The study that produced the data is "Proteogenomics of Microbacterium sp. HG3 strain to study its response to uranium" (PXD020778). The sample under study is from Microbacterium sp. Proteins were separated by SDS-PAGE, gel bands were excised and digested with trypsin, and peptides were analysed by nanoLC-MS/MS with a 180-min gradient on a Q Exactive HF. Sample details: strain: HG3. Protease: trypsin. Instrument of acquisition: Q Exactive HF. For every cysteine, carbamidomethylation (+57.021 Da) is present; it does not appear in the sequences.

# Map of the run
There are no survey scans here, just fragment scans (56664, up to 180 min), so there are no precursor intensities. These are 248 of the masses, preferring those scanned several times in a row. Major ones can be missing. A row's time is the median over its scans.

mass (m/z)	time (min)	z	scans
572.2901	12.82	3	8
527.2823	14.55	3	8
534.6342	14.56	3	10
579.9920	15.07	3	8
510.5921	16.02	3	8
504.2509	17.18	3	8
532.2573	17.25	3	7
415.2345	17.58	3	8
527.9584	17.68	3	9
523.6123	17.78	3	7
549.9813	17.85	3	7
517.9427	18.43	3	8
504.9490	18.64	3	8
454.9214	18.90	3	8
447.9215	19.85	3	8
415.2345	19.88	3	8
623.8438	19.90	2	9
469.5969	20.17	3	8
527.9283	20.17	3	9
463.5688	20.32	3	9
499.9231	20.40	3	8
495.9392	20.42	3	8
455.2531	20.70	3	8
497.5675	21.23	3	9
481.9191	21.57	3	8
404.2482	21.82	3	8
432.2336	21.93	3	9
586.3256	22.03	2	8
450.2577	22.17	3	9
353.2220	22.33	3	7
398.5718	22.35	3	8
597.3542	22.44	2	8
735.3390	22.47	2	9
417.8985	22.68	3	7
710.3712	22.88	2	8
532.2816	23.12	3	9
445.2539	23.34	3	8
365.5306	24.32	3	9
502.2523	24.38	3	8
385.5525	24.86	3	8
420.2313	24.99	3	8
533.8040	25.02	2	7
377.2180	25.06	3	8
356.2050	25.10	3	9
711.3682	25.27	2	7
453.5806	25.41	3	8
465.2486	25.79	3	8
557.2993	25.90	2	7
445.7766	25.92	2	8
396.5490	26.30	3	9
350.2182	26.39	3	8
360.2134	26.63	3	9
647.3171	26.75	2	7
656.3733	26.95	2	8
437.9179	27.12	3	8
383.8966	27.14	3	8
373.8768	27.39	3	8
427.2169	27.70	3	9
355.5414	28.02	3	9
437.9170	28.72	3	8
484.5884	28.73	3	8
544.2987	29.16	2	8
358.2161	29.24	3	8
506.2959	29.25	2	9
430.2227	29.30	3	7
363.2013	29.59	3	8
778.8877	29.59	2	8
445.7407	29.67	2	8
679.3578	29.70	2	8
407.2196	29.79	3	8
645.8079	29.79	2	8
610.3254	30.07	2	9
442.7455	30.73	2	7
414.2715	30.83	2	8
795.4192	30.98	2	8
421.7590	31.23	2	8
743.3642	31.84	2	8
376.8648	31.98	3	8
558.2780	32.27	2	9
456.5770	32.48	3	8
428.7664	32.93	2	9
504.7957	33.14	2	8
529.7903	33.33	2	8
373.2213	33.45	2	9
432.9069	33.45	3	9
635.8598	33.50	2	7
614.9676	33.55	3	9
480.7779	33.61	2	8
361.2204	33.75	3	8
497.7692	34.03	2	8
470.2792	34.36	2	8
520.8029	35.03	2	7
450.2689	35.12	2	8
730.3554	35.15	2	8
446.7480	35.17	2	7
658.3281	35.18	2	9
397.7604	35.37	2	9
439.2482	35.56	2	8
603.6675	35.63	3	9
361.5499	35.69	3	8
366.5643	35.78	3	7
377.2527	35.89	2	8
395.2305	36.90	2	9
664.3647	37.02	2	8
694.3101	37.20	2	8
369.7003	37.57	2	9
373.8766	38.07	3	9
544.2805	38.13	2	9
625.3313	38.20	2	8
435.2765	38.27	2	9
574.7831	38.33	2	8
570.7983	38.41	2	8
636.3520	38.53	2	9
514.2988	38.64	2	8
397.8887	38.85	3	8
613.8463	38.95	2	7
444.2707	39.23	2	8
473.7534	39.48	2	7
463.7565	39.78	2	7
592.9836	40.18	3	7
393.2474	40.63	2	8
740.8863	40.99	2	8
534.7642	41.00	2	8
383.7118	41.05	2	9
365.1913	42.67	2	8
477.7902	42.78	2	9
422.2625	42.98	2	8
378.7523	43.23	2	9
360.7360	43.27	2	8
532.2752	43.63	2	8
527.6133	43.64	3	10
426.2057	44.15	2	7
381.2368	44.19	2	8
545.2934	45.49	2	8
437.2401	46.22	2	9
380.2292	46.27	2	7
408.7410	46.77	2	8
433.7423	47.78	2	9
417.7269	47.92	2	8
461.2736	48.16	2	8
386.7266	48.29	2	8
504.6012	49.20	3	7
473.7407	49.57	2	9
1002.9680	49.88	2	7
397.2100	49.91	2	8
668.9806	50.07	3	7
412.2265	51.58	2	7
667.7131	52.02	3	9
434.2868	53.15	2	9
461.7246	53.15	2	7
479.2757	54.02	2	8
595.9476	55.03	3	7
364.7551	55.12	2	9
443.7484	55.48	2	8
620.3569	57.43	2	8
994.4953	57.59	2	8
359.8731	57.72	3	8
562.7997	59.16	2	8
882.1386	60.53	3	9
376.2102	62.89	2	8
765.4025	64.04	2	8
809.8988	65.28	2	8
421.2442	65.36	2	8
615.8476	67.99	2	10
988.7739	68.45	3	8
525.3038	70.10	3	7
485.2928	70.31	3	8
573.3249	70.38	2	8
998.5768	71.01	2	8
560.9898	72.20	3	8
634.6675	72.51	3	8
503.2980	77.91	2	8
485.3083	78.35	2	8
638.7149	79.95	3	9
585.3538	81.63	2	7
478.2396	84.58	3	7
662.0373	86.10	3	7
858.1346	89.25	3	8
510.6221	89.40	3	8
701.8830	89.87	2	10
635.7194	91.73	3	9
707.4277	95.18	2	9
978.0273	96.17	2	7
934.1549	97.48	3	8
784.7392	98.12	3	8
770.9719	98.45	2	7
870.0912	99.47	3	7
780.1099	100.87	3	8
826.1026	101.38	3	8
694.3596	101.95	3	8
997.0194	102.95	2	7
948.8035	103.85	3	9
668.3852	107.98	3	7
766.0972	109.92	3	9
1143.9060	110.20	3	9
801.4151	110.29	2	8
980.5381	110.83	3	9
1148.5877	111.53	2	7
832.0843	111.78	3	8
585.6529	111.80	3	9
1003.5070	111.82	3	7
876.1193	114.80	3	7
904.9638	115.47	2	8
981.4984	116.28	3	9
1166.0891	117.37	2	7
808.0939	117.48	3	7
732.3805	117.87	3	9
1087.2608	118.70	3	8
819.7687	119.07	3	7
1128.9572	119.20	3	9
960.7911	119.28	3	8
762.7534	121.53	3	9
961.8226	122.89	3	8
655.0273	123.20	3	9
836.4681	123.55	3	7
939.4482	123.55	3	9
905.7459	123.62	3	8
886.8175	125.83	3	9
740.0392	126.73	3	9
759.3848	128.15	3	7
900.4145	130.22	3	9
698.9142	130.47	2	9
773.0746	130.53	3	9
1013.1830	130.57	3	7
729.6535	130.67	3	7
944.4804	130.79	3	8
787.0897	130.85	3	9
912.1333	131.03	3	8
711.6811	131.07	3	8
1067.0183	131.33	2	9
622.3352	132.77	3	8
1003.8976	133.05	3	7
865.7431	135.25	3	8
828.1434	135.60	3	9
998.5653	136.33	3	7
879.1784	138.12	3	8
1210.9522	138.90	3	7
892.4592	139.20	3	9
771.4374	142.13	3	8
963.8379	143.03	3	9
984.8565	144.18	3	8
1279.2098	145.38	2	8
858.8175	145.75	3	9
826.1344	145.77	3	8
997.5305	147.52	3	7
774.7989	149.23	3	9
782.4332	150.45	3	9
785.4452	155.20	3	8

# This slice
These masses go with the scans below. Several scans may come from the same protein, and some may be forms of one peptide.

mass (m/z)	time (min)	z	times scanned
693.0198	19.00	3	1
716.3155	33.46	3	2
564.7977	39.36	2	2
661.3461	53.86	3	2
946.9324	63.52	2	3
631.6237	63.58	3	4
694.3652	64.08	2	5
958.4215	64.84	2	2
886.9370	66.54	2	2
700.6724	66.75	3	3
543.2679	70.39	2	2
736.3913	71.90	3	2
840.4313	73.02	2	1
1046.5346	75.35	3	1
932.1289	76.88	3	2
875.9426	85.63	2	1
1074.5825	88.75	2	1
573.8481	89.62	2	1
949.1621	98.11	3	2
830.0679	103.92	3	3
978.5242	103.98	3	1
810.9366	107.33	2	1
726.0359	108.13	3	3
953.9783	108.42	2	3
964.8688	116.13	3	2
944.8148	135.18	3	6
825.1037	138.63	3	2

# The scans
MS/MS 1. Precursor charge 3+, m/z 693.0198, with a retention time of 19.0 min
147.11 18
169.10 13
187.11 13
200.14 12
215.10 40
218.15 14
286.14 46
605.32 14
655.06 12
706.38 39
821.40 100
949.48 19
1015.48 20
Best match: VDAAKQEASDLKDTATSQAK 0.90
Assignments:
y8 821.40
b3 286.14
b2 215.10
y7 706.38
b10 1015.48
y9 949.48
y1 147.11
y2 218.15
y6 605.32
a2 187.11
y2-H2O 200.14

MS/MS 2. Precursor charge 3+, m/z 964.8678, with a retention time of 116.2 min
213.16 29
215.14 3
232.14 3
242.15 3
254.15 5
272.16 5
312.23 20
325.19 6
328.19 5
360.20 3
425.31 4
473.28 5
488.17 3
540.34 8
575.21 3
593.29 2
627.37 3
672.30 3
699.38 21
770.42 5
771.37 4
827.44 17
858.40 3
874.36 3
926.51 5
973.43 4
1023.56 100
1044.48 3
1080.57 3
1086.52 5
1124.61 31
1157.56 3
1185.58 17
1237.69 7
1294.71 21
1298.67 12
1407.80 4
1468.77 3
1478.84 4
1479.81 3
Best match: no confident match

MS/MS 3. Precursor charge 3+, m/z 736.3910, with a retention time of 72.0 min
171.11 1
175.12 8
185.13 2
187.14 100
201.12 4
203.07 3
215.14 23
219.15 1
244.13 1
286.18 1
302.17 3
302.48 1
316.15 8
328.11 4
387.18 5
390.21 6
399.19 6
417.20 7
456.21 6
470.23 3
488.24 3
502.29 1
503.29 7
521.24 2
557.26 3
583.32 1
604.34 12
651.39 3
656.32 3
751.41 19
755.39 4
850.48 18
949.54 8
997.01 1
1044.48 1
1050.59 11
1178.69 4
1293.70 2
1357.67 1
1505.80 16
Best match: TISDIATPDDKTVVFTLSQR 0.95
Assignments:
a2 187.14
b2 215.14
y6 751.41
y7 850.48
y13 1505.80
y5 604.34
y9 1050.59
internal-ISD 316.15
y1 175.12
y8 949.54
y4 503.29
b4 417.20
internal-PDDK 456.21
b4-H2O 399.19
y3 390.21
internal-SDIA 387.18
y10 1178.69
internal-IS 201.12
internal-PDD 328.11
internal-PDDKT 557.26
b3 302.17
internal-SD 203.07
internal-PDDKTV 656.32
y11 1293.70
internal-IA 185.13
internal-DK 244.13
y18++ 997.01
b13 1357.67
internal-IAT 286.18
b6-H2O 583.32

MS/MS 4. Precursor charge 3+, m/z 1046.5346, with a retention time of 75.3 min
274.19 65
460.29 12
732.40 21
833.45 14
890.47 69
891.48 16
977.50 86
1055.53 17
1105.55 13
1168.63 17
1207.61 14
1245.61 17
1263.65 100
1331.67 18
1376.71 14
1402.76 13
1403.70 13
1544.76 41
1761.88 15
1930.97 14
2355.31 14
Best match: no confident match

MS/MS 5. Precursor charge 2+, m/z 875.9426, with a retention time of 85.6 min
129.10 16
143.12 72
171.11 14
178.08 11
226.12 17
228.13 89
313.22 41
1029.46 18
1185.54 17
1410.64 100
Best match: GLGIPQGVLDSYTMDGK 0.90
From: ABC transporter substrate-binding protein (PWF71_05355, A0AAJ5VD50, Microbacterium maritypicum)
Assignments:
y13 1410.64
b3 228.13
a2 143.12
y9 1029.46
internal-PQ 226.12
y11 1185.54
y1-H2O 129.10
b2 171.11

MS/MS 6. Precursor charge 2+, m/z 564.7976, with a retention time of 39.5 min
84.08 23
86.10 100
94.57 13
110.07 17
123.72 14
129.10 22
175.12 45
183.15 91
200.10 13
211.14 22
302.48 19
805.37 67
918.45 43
Best match: IPLDEVESAR 0.90
Assignments:
L/I immonium 86.10
a2 183.15
y7 805.37
y1 175.12
y8 918.45
b2 211.14

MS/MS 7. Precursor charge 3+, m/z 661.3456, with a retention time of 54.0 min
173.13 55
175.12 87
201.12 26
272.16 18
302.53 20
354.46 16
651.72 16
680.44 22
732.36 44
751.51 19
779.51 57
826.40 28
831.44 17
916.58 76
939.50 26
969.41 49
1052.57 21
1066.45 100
Best match: RPTVLLVHPGAEMFGSDR 0.90
Assignments:
y10 1066.45
y1 175.12
b8 916.58
b7 779.51
internal-TV-CO 173.13
y9 969.41
internal-TV 201.12
b6 680.44
a7 751.51

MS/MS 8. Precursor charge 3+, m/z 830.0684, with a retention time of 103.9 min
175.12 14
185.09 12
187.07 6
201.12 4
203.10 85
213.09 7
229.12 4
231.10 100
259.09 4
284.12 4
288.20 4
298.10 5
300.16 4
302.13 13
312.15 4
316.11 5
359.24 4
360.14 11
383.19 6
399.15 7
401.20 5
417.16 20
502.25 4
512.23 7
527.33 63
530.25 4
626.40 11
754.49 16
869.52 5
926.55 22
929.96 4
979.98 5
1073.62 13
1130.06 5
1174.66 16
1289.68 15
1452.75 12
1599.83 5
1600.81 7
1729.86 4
Best match: TEADLTEEFYDTFGDKVPAALR 0.99
Assignments:
b2 231.10
a2 203.10
y5 527.33
y9 926.55
b4 417.16
y7 754.49
y11 1174.66
y12 1289.68
y1 175.12
y10 1073.62
b3 302.13
y13 1452.75
y6 626.40
internal-TEE 360.14
b2-H2O 213.09
b5-H2O 512.23
b4-H2O 399.15
internal-AD 187.07
y14 1599.83
internal-ADLT 401.20
y17++ 979.98
internal-EAD 316.11
y8 869.52
internal-EAD-H2O 298.10
b3-H2O 284.12
internal-DL-CO 201.12
a5 502.25
internal-EE 259.09
internal-ADL 300.16
b5 530.25
y2 288.20
y3 359.24
internal-DL 229.12

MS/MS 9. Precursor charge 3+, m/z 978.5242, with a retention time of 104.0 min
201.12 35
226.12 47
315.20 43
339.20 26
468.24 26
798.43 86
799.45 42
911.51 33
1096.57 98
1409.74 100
Best match: VTGPSIAAVDAAAAGAVTPQLCLPGTLDPAK picked at isotope +1 0.60
Assignments:
y13 1409.74
y8 798.43
internal-PQ 226.12
y3 315.20
b2 201.12
y9 911.51
internal-PQL 339.20

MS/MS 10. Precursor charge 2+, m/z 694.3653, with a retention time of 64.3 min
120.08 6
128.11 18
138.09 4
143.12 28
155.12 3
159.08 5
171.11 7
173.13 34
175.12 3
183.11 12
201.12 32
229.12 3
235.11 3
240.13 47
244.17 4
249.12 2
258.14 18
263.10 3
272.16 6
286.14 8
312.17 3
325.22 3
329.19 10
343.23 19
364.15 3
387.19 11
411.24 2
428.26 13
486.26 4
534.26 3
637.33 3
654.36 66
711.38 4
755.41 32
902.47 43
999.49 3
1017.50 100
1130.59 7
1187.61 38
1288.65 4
Best match: VTGIDFTPEVGPR 0.99
Assignments:
y9 1017.50
y6 654.36
b3-H2O 240.13
y8 902.47
y11 1187.61
a2 173.13
b2 201.12
y7 755.41
internal-GI-CO 143.12
b3 258.14
y4 428.26
b2-H2O 183.11
internal-TGID 387.19
y3 329.19
internal-GID 286.14
internal-GI 171.11
y10 1130.59
internal-TGI 272.16
F immonium 120.08
internal-TG 159.08
b5 486.26
y12 1288.65
y3-NH3 312.17
y6-NH3 637.33
internal-DF-CO 235.11
internal-ID 229.12
internal-DFT 364.15
y1 175.12
y9-H2O 999.49
internal-DF 263.10
y4-NH3 411.24
internal-FT 249.12

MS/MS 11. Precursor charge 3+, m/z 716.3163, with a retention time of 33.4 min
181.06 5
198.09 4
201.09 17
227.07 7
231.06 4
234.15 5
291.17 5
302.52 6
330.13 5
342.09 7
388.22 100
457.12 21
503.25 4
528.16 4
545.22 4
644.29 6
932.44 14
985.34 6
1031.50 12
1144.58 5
Best match: QDDDAEEAEIVDEGKDPGSK 0.90
Assignments:
y4 388.22
b4-NH3 457.12
internal-AE 201.09
y9 932.44
y10 1031.50
b2-NH3 227.07
b3-NH3 342.09
b9-H2O 985.34
y3 291.17
y2 234.15
internal-AEE 330.13
y11 1144.58
internal-DD 231.06
y5 503.25
b5-NH3 528.16

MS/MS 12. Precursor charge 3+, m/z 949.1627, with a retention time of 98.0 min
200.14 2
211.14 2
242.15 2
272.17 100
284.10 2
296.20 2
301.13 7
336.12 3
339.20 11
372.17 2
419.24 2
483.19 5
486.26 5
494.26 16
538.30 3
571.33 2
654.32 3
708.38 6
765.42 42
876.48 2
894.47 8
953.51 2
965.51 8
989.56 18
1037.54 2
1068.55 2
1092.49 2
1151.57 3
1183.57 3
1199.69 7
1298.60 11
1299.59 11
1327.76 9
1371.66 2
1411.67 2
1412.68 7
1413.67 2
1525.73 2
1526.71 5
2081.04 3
Best match: ATVWIHPAIPLQFGYDAAEPPAIDPR 0.90
Assignments:
y2 272.17
y7 765.42
b9 989.56
internal-PPAID 494.26
internal-PLQ 339.20
b12 1327.76
y8 894.47
y9 965.51
b11 1199.69
b6 708.38
internal-FGYD 483.19
internal-GYD 336.12
b19 2081.04
y11 1151.57
b8 876.48
y13 1371.66
internal-LQ 242.15
b5 571.33
internal-IHPA 419.24
internal-IP 211.14

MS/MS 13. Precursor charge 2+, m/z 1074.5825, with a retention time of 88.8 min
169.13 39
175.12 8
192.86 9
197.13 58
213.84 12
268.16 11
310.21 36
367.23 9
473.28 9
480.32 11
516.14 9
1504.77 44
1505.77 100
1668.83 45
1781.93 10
Best match: VAPVIYPYDQAATQLALTGR picked at isotope +1 0.85
From: ABC transporter substrate-binding protein (PWF71_05355, A0AAJ5VD50, Microbacterium maritypicum)
Assignments:
y14 M+1 1505.77
y14 1504.77
internal-PVI 310.21
b5 480.32
b3 268.16
b4 367.23
internal-PVIY 473.28
y1 175.12

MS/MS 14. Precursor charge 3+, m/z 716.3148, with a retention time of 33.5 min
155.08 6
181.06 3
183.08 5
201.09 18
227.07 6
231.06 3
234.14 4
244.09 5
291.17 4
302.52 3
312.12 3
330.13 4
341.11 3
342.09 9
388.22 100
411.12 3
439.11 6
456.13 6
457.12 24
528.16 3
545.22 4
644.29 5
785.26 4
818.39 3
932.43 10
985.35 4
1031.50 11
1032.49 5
Same precursor as scan 11 and at about the same time. The peaks in common include that scan's y2, y3, y4, y9 and y10.
Best match: QDDDAEEAEIVDEGKDPGSK 0.90
Assignments:
y4 388.22
b4-NH3 457.12
internal-AE 201.09
y10 1031.50
y9 932.43
b3-NH3 342.09
internal-PG 155.08
b4-H2O 456.13
b2-NH3 227.07
b2 244.09
internal-AE-H2O 183.08
y2 234.14
y3 291.17
internal-AEE 330.13
b7-H2O 785.26
internal-DD 231.06
internal-AEE-H2O 312.12
b3-H2O 341.11

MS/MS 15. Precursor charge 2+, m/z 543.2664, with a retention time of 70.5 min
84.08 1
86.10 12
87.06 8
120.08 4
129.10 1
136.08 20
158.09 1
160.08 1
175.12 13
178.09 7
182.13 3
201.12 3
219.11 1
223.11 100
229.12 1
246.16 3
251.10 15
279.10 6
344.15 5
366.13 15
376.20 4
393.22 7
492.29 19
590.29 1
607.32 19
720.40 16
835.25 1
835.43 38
Best match: SYDLDVFAR 0.99
Assignments:
a2 223.11
y7 835.43
Y immonium 136.08
y4 492.29
y5 607.32
y6 720.40
b2 251.10
b3 366.13
y1 175.12
L/I immonium 86.10
y3 393.22
internal-YD 279.10
internal-DLD 344.15
F immonium 120.08
y3-NH3 376.20
internal-DL-CO 201.12
y2 246.16
internal-DL 229.12
y5-NH3 590.29
y1-NH3 158.09
internal-FA 219.11

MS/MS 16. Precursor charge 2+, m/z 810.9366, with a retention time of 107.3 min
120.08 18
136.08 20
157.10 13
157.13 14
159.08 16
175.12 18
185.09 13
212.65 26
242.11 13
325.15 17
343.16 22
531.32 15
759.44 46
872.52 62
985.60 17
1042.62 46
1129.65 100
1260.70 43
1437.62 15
Best match: SATTMSGLLEVLATAR 0.99
From: IclR family transcriptional regulator (F6W70_15040, A0AAD3X234, Microbacterium maritypicum)
Assignments:
y11 1129.65
y8 872.52
y7 759.44
y10 1042.62
y12 1260.70
b4-H2O 343.16
y1 175.12
y9 985.60
b2 159.08
y5 531.32
b3-H2O 242.11

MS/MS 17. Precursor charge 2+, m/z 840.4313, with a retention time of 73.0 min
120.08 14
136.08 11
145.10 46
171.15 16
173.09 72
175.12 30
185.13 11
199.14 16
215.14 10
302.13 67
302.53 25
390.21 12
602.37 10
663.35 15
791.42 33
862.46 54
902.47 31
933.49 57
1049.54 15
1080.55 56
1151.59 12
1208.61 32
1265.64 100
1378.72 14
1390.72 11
Best match: TAELGGAFAAQFNQVR 0.99
From: IclR family transcriptional regulator (F6W70_15040, A0AAD3X234, Microbacterium maritypicum)
Assignments:
y12 1265.64
b2 173.09
b3 302.13
y8 933.49
y9 1080.55
y7 862.46
a2 145.10
y6 791.42
y11 1208.61
y1 175.12
y5 663.35
F immonium 120.08
y13 1378.72
y10 1151.59

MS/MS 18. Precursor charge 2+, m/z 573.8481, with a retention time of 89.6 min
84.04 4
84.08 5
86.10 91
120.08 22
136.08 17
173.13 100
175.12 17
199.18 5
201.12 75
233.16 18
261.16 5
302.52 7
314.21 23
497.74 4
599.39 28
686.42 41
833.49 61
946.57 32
Best match: SLLFSPLTIR 0.65; alternatively SILFSPLTIR 0.30
Assignments (best match):
a2 173.13
L/I immonium 86.10
b2 201.12
y7 833.49
y6 686.42
y8 946.57
y5 599.39
b3 314.21
F immonium 120.08
internal-LF-CO 233.16
y1 175.12
internal-LF 261.16

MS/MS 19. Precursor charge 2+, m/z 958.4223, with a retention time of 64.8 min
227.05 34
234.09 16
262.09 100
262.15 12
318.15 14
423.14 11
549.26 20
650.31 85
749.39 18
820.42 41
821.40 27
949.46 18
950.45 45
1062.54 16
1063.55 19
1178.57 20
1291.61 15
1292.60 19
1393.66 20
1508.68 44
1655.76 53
Best match: TCFDTNDLEAVTGTERS 0.99
Assignments:
b2 262.09
y6 650.31
y8 820.42
y5 549.26
y12 M+1 1292.60
y10 M+1 1063.55
y9 949.46
y7 749.39
y10 1062.54
a2 234.09
y12 1291.61
y2 262.15
internal-CFD 423.14

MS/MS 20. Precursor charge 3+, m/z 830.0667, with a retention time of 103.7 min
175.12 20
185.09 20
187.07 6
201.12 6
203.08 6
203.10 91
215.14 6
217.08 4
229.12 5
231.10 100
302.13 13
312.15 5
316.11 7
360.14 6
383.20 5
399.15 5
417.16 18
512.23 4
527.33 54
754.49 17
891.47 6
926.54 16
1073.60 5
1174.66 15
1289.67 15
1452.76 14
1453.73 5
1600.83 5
Same precursor as scan 8 and at about the same time. The peaks in common include scan 8's b4, y1, y5, y7, y9, y11, y12 and y13.
Best match: TEADLTEEFYDTFGDKVPAALR 0.99
Assignments:
b2 231.10
a2 203.10
y5 527.33
y1 175.12
b4 417.16
y7 754.49
y9 926.54
y12 1289.67
y11 1174.66
y13 1452.76
b3 302.13
internal-EAD 316.11
internal-TEE 360.14
internal-DL-CO 201.12
internal-LT 215.14
internal-AD 187.07
internal-DL 229.12
b4-H2O 399.15
b5-H2O 512.23
internal-DT 217.08

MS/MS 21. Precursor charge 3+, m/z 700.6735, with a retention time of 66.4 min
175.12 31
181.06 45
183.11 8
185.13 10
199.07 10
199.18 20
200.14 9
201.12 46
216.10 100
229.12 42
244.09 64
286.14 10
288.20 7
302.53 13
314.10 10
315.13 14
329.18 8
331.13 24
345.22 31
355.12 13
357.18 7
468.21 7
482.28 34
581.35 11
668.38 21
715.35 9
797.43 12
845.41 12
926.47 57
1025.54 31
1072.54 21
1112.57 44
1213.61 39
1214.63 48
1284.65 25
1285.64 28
Best match: not identified
Some peaks fit a peptide that may have been co-isolated: SQDQAGDLATSVEESVHGIR, charge 3, m/z 700.34; its peaks: y1 175.12, b2 216.10, y2 288.20, b3 331.13, y3 345.22, y4 482.28, y5 581.35, y6 668.38, y7 797.43, y8 926.47, y9 1025.54, y10 1112.57, y11 1213.61, y12 1284.65

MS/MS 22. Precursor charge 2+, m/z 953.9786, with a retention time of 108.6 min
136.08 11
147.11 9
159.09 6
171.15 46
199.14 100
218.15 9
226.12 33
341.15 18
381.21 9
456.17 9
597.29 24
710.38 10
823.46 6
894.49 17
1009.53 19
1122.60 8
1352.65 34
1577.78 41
Best match: VVMPQDDLDAIISEYAK 0.99
Assignments:
b2 199.14
a2 171.15
y14 1577.78
y12 1352.65
internal-PQ 226.12
y5 597.29
y9 1009.53
internal-PQD 341.15
y8 894.49
Y immonium 136.08
y6 710.38
y2 218.15
y1 147.11
y3 381.21
internal-PQDD 456.17
y10 1122.60
y7 823.46

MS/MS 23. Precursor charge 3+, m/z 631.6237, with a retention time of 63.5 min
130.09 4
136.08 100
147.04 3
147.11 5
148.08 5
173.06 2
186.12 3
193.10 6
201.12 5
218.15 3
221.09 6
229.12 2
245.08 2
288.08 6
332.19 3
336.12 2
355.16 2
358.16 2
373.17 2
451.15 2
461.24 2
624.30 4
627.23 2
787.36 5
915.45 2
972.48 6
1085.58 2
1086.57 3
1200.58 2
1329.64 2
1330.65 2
Best match: YGDDIEDLGKYYENAK 0.99
Assignments:
Y immonium 136.08
internal-GDD 288.08
b2 221.09
a2 193.10
y8 972.48
y1 147.11
y6 787.36
y2-NH3 201.12
y5 624.30
y1-NH3 130.09
y2 218.15
y3 332.19
internal-GK 186.12
y4 461.24
y11 M+1 1330.65
internal-DIE 358.16
y10 1200.58
internal-DI 229.12
y11 1329.64
b3 336.12
internal-ED 245.08
y7 915.45
b4 451.15
y9 1085.58
internal-GD 173.06

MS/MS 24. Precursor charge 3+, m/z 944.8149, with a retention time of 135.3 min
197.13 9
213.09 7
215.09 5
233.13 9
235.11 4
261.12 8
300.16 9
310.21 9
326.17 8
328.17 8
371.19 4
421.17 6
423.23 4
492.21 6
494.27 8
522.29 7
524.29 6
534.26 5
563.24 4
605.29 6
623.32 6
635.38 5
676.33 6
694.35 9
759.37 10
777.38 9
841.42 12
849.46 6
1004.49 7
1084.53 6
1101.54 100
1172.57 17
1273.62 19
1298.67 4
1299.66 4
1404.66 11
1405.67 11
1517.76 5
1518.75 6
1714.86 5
Best match: no reliable match

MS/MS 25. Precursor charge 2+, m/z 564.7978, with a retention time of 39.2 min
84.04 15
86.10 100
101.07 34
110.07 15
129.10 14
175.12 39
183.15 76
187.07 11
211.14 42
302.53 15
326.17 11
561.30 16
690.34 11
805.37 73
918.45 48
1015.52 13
Same precursor as scan 6 and at about the same time. Recurring here: that scan's b2, y1, y7 and y8.
Best match: IPLDEVESAR 0.99
Assignments:
L/I immonium 86.10
a2 183.15
y7 805.37
y8 918.45
b2 211.14
y1 175.12
y5 561.30
E-H2O immonium 84.04
y9 1015.52
internal-PLD 326.17
y6 690.34

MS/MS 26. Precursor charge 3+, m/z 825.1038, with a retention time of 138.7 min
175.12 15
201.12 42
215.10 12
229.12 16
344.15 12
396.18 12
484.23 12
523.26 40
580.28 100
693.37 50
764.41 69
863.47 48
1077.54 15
Best match: EVGGALADAATLVDLDVVAIGGGFSR 0.90
Assignments:
y6 580.28
y8 764.41
y7 693.37
y9 863.47
a2 201.12
y5 523.26
b2 229.12
y1 175.12
internal-DLD 344.15
b5-H2O 396.18
internal-VD 215.10

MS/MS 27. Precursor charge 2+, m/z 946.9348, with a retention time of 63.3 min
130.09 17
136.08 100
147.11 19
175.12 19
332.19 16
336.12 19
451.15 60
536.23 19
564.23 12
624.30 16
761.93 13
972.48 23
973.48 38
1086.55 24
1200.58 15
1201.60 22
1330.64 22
The same neutral mass as scan 23, in a different charge state and at about the same time. Shared peaks include that scan's b3, b4, y1, y3, y5, y8 and y10.
Best match: YGDDIEDLGKYYENAK 0.99
Assignments:
Y immonium 136.08
b4 451.15
y8 972.48
b3 336.12
y1 147.11
y1-NH3 130.09
y5 624.30
y3 332.19
y10 1200.58
b5 564.23

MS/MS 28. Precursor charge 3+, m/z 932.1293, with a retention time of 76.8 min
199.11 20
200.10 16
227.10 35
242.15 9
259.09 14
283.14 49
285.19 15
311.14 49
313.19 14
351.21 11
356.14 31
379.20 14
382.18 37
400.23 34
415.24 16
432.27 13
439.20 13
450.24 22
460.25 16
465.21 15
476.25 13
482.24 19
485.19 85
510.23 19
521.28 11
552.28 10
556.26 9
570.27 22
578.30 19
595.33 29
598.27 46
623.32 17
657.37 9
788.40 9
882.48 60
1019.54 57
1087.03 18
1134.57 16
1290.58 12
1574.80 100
Best match: YFAAGLPEEEIPETIDHPQSGLPAGR 0.90
From: RNA polymerase-binding protein RbpA (NMQ05_07485, A0ACD4BAJ0, Microbacterium maritypicum)
Assignments:
y15 1574.80
internal-PEEE 485.19
y9 882.48
y10 1019.54
a2 283.14
b2 311.14
internal-PEEEI 598.27
b3 382.18
internal-PE 227.10
y4 400.23
internal-PEE 356.14
a6 595.33
internal-PE-CO 199.11
a5 482.24
b5 510.23
b6 623.32
y11 1134.57
internal-AAG 200.10
internal-EE 259.09
internal-AAGL 313.19
y7 657.37
internal-PETID 556.26
internal-AGL 242.15

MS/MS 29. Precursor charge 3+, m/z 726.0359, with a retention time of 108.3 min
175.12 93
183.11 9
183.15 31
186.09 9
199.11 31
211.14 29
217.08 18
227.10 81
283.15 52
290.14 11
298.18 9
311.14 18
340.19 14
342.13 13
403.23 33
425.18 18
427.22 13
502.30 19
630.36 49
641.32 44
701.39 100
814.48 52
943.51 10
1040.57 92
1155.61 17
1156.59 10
Best match: YFNAPLSEVDPEIAQVLDR 0.99
Assignments:
y6 701.39
y1 175.12
y9 1040.57
internal-PE 227.10
a2 283.15
y7 814.48
y5 630.36
internal-PLSEVD 641.32
y3 403.23
internal-PE-CO 199.11
internal-PL-CO 183.15
internal-PL 211.14
y4 502.30
b2 311.14
internal-SE 217.08
b3 425.18
y10 1155.61
internal-PEI 340.19
internal-PLSE 427.22
internal-DPE 342.13
y2 290.14
y8 943.51
internal-PLS 298.18
internal-NA 186.09

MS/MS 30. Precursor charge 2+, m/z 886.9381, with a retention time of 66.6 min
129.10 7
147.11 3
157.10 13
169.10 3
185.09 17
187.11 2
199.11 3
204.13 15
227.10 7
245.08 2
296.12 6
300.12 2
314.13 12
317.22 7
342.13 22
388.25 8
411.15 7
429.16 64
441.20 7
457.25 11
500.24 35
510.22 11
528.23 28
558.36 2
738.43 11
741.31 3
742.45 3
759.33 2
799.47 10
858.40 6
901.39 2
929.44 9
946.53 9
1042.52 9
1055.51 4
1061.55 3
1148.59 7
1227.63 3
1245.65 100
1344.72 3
Best match: SPEDVPSDFGPSAVAIGK 0.99
Assignments:
y13 1245.65
b4 429.16
a5 500.24
b5 528.23
internal-PED 342.13
b2 185.09
y2 204.13
a2 157.10
b3 314.13
b5-H2O 510.22
y9 799.47
y10 946.53
y4 388.25
b4-H2O 411.15
internal-PE 227.10
internal-PEDV 441.20
y1-H2O 129.10
y12 1148.59
y3 317.22
b3-H2O 296.12
y14 1344.72
internal-PE-CO 199.11
y13-H2O 1227.63
y8 742.45
y1 147.11
internal-PSD 300.12
internal-ED 245.08
y6 558.36
y2-NH3 187.11

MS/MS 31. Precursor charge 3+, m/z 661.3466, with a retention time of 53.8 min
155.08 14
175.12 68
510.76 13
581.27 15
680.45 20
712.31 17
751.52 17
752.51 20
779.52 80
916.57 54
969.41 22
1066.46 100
Same precursor as scan 7 and at about the same time. The peaks in common include that scan's b6, b7, b8, y1, y9 and y10.
Best match: RPTVLLVHPGAEMFGSDR 0.90
Assignments:
y10 1066.46
b7 779.52
y1 175.12
b8 916.57
y9 969.41
b6 680.45
a7 751.52
y6 712.31
y5 581.27
internal-PG 155.08

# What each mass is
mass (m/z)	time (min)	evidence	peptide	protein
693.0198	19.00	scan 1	VDAAKQEASDLKDTATSQAK	-
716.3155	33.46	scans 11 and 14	QDDDAEEAEIVDEGKDPGSK	-
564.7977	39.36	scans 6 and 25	IPLDEVESAR	-
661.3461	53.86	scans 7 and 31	RPTVLLVHPGAEMFGSDR	-
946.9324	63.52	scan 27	YGDDIEDLGKYYENAK	-
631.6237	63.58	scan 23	YGDDIEDLGKYYENAK	-
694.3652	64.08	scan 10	VTGIDFTPEVGPR	-
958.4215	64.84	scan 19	TCFDTNDLEAVTGTERS	-
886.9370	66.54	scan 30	SPEDVPSDFGPSAVAIGK	-
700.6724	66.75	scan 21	no label	-
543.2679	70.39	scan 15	SYDLDVFAR	-
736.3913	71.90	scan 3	TISDIATPDDKTVVFTLSQR	-
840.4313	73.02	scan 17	TAELGGAFAAQFNQVR	IclR family transcriptional regulator (A0AAD3X234)
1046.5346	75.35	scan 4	no label	-
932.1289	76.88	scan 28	YFAAGLPEEEIPETIDHPQSGLPAGR	RNA polymerase-binding protein RbpA (A0ACD4BAJ0)
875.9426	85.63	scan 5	GLGIPQGVLDSYTMDGK	ABC transporter substrate-binding protein (A0AAJ5VD50)
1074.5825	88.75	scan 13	VAPVIYPYDQAATQLALTGR picked at isotope +1	ABC transporter substrate-binding protein (A0AAJ5VD50)
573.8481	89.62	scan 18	SLLFSPLTIR (I or L uncertain)	-
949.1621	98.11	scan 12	ATVWIHPAIPLQFGYDAAEPPAIDPR	-
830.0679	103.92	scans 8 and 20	TEADLTEEFYDTFGDKVPAALR	-
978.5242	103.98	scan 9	VTGPSIAAVDAAAAGAVTPQLCLPGTLDPAK picked at isotope +1 (uncertain)	-
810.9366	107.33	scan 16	SATTMSGLLEVLATAR	IclR family transcriptional regulator (A0AAD3X234)
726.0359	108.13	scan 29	YFNAPLSEVDPEIAQVLDR	-
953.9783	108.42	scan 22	VVMPQDDLDAIISEYAK	-
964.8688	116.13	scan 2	no label	-
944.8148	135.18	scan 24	no label	-
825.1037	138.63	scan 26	EVGGALADAATLVDLDVVAIGGGFSR	-

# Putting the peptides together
- Scans 5 and 13: 2 peptides of ABC transporter substrate-binding protein (PWF71_05355, A0AAJ5VD50, Microbacterium maritypicum). These scans cover residues 85-104 and 135-151 of its 437 residues.
- Scans 16 and 17: 2 peptides of IclR family transcriptional regulator (F6W70_15040, A0AAD3X234, Microbacterium maritypicum). These scans cover residues 74-89 and 175-190 of its 262 residues.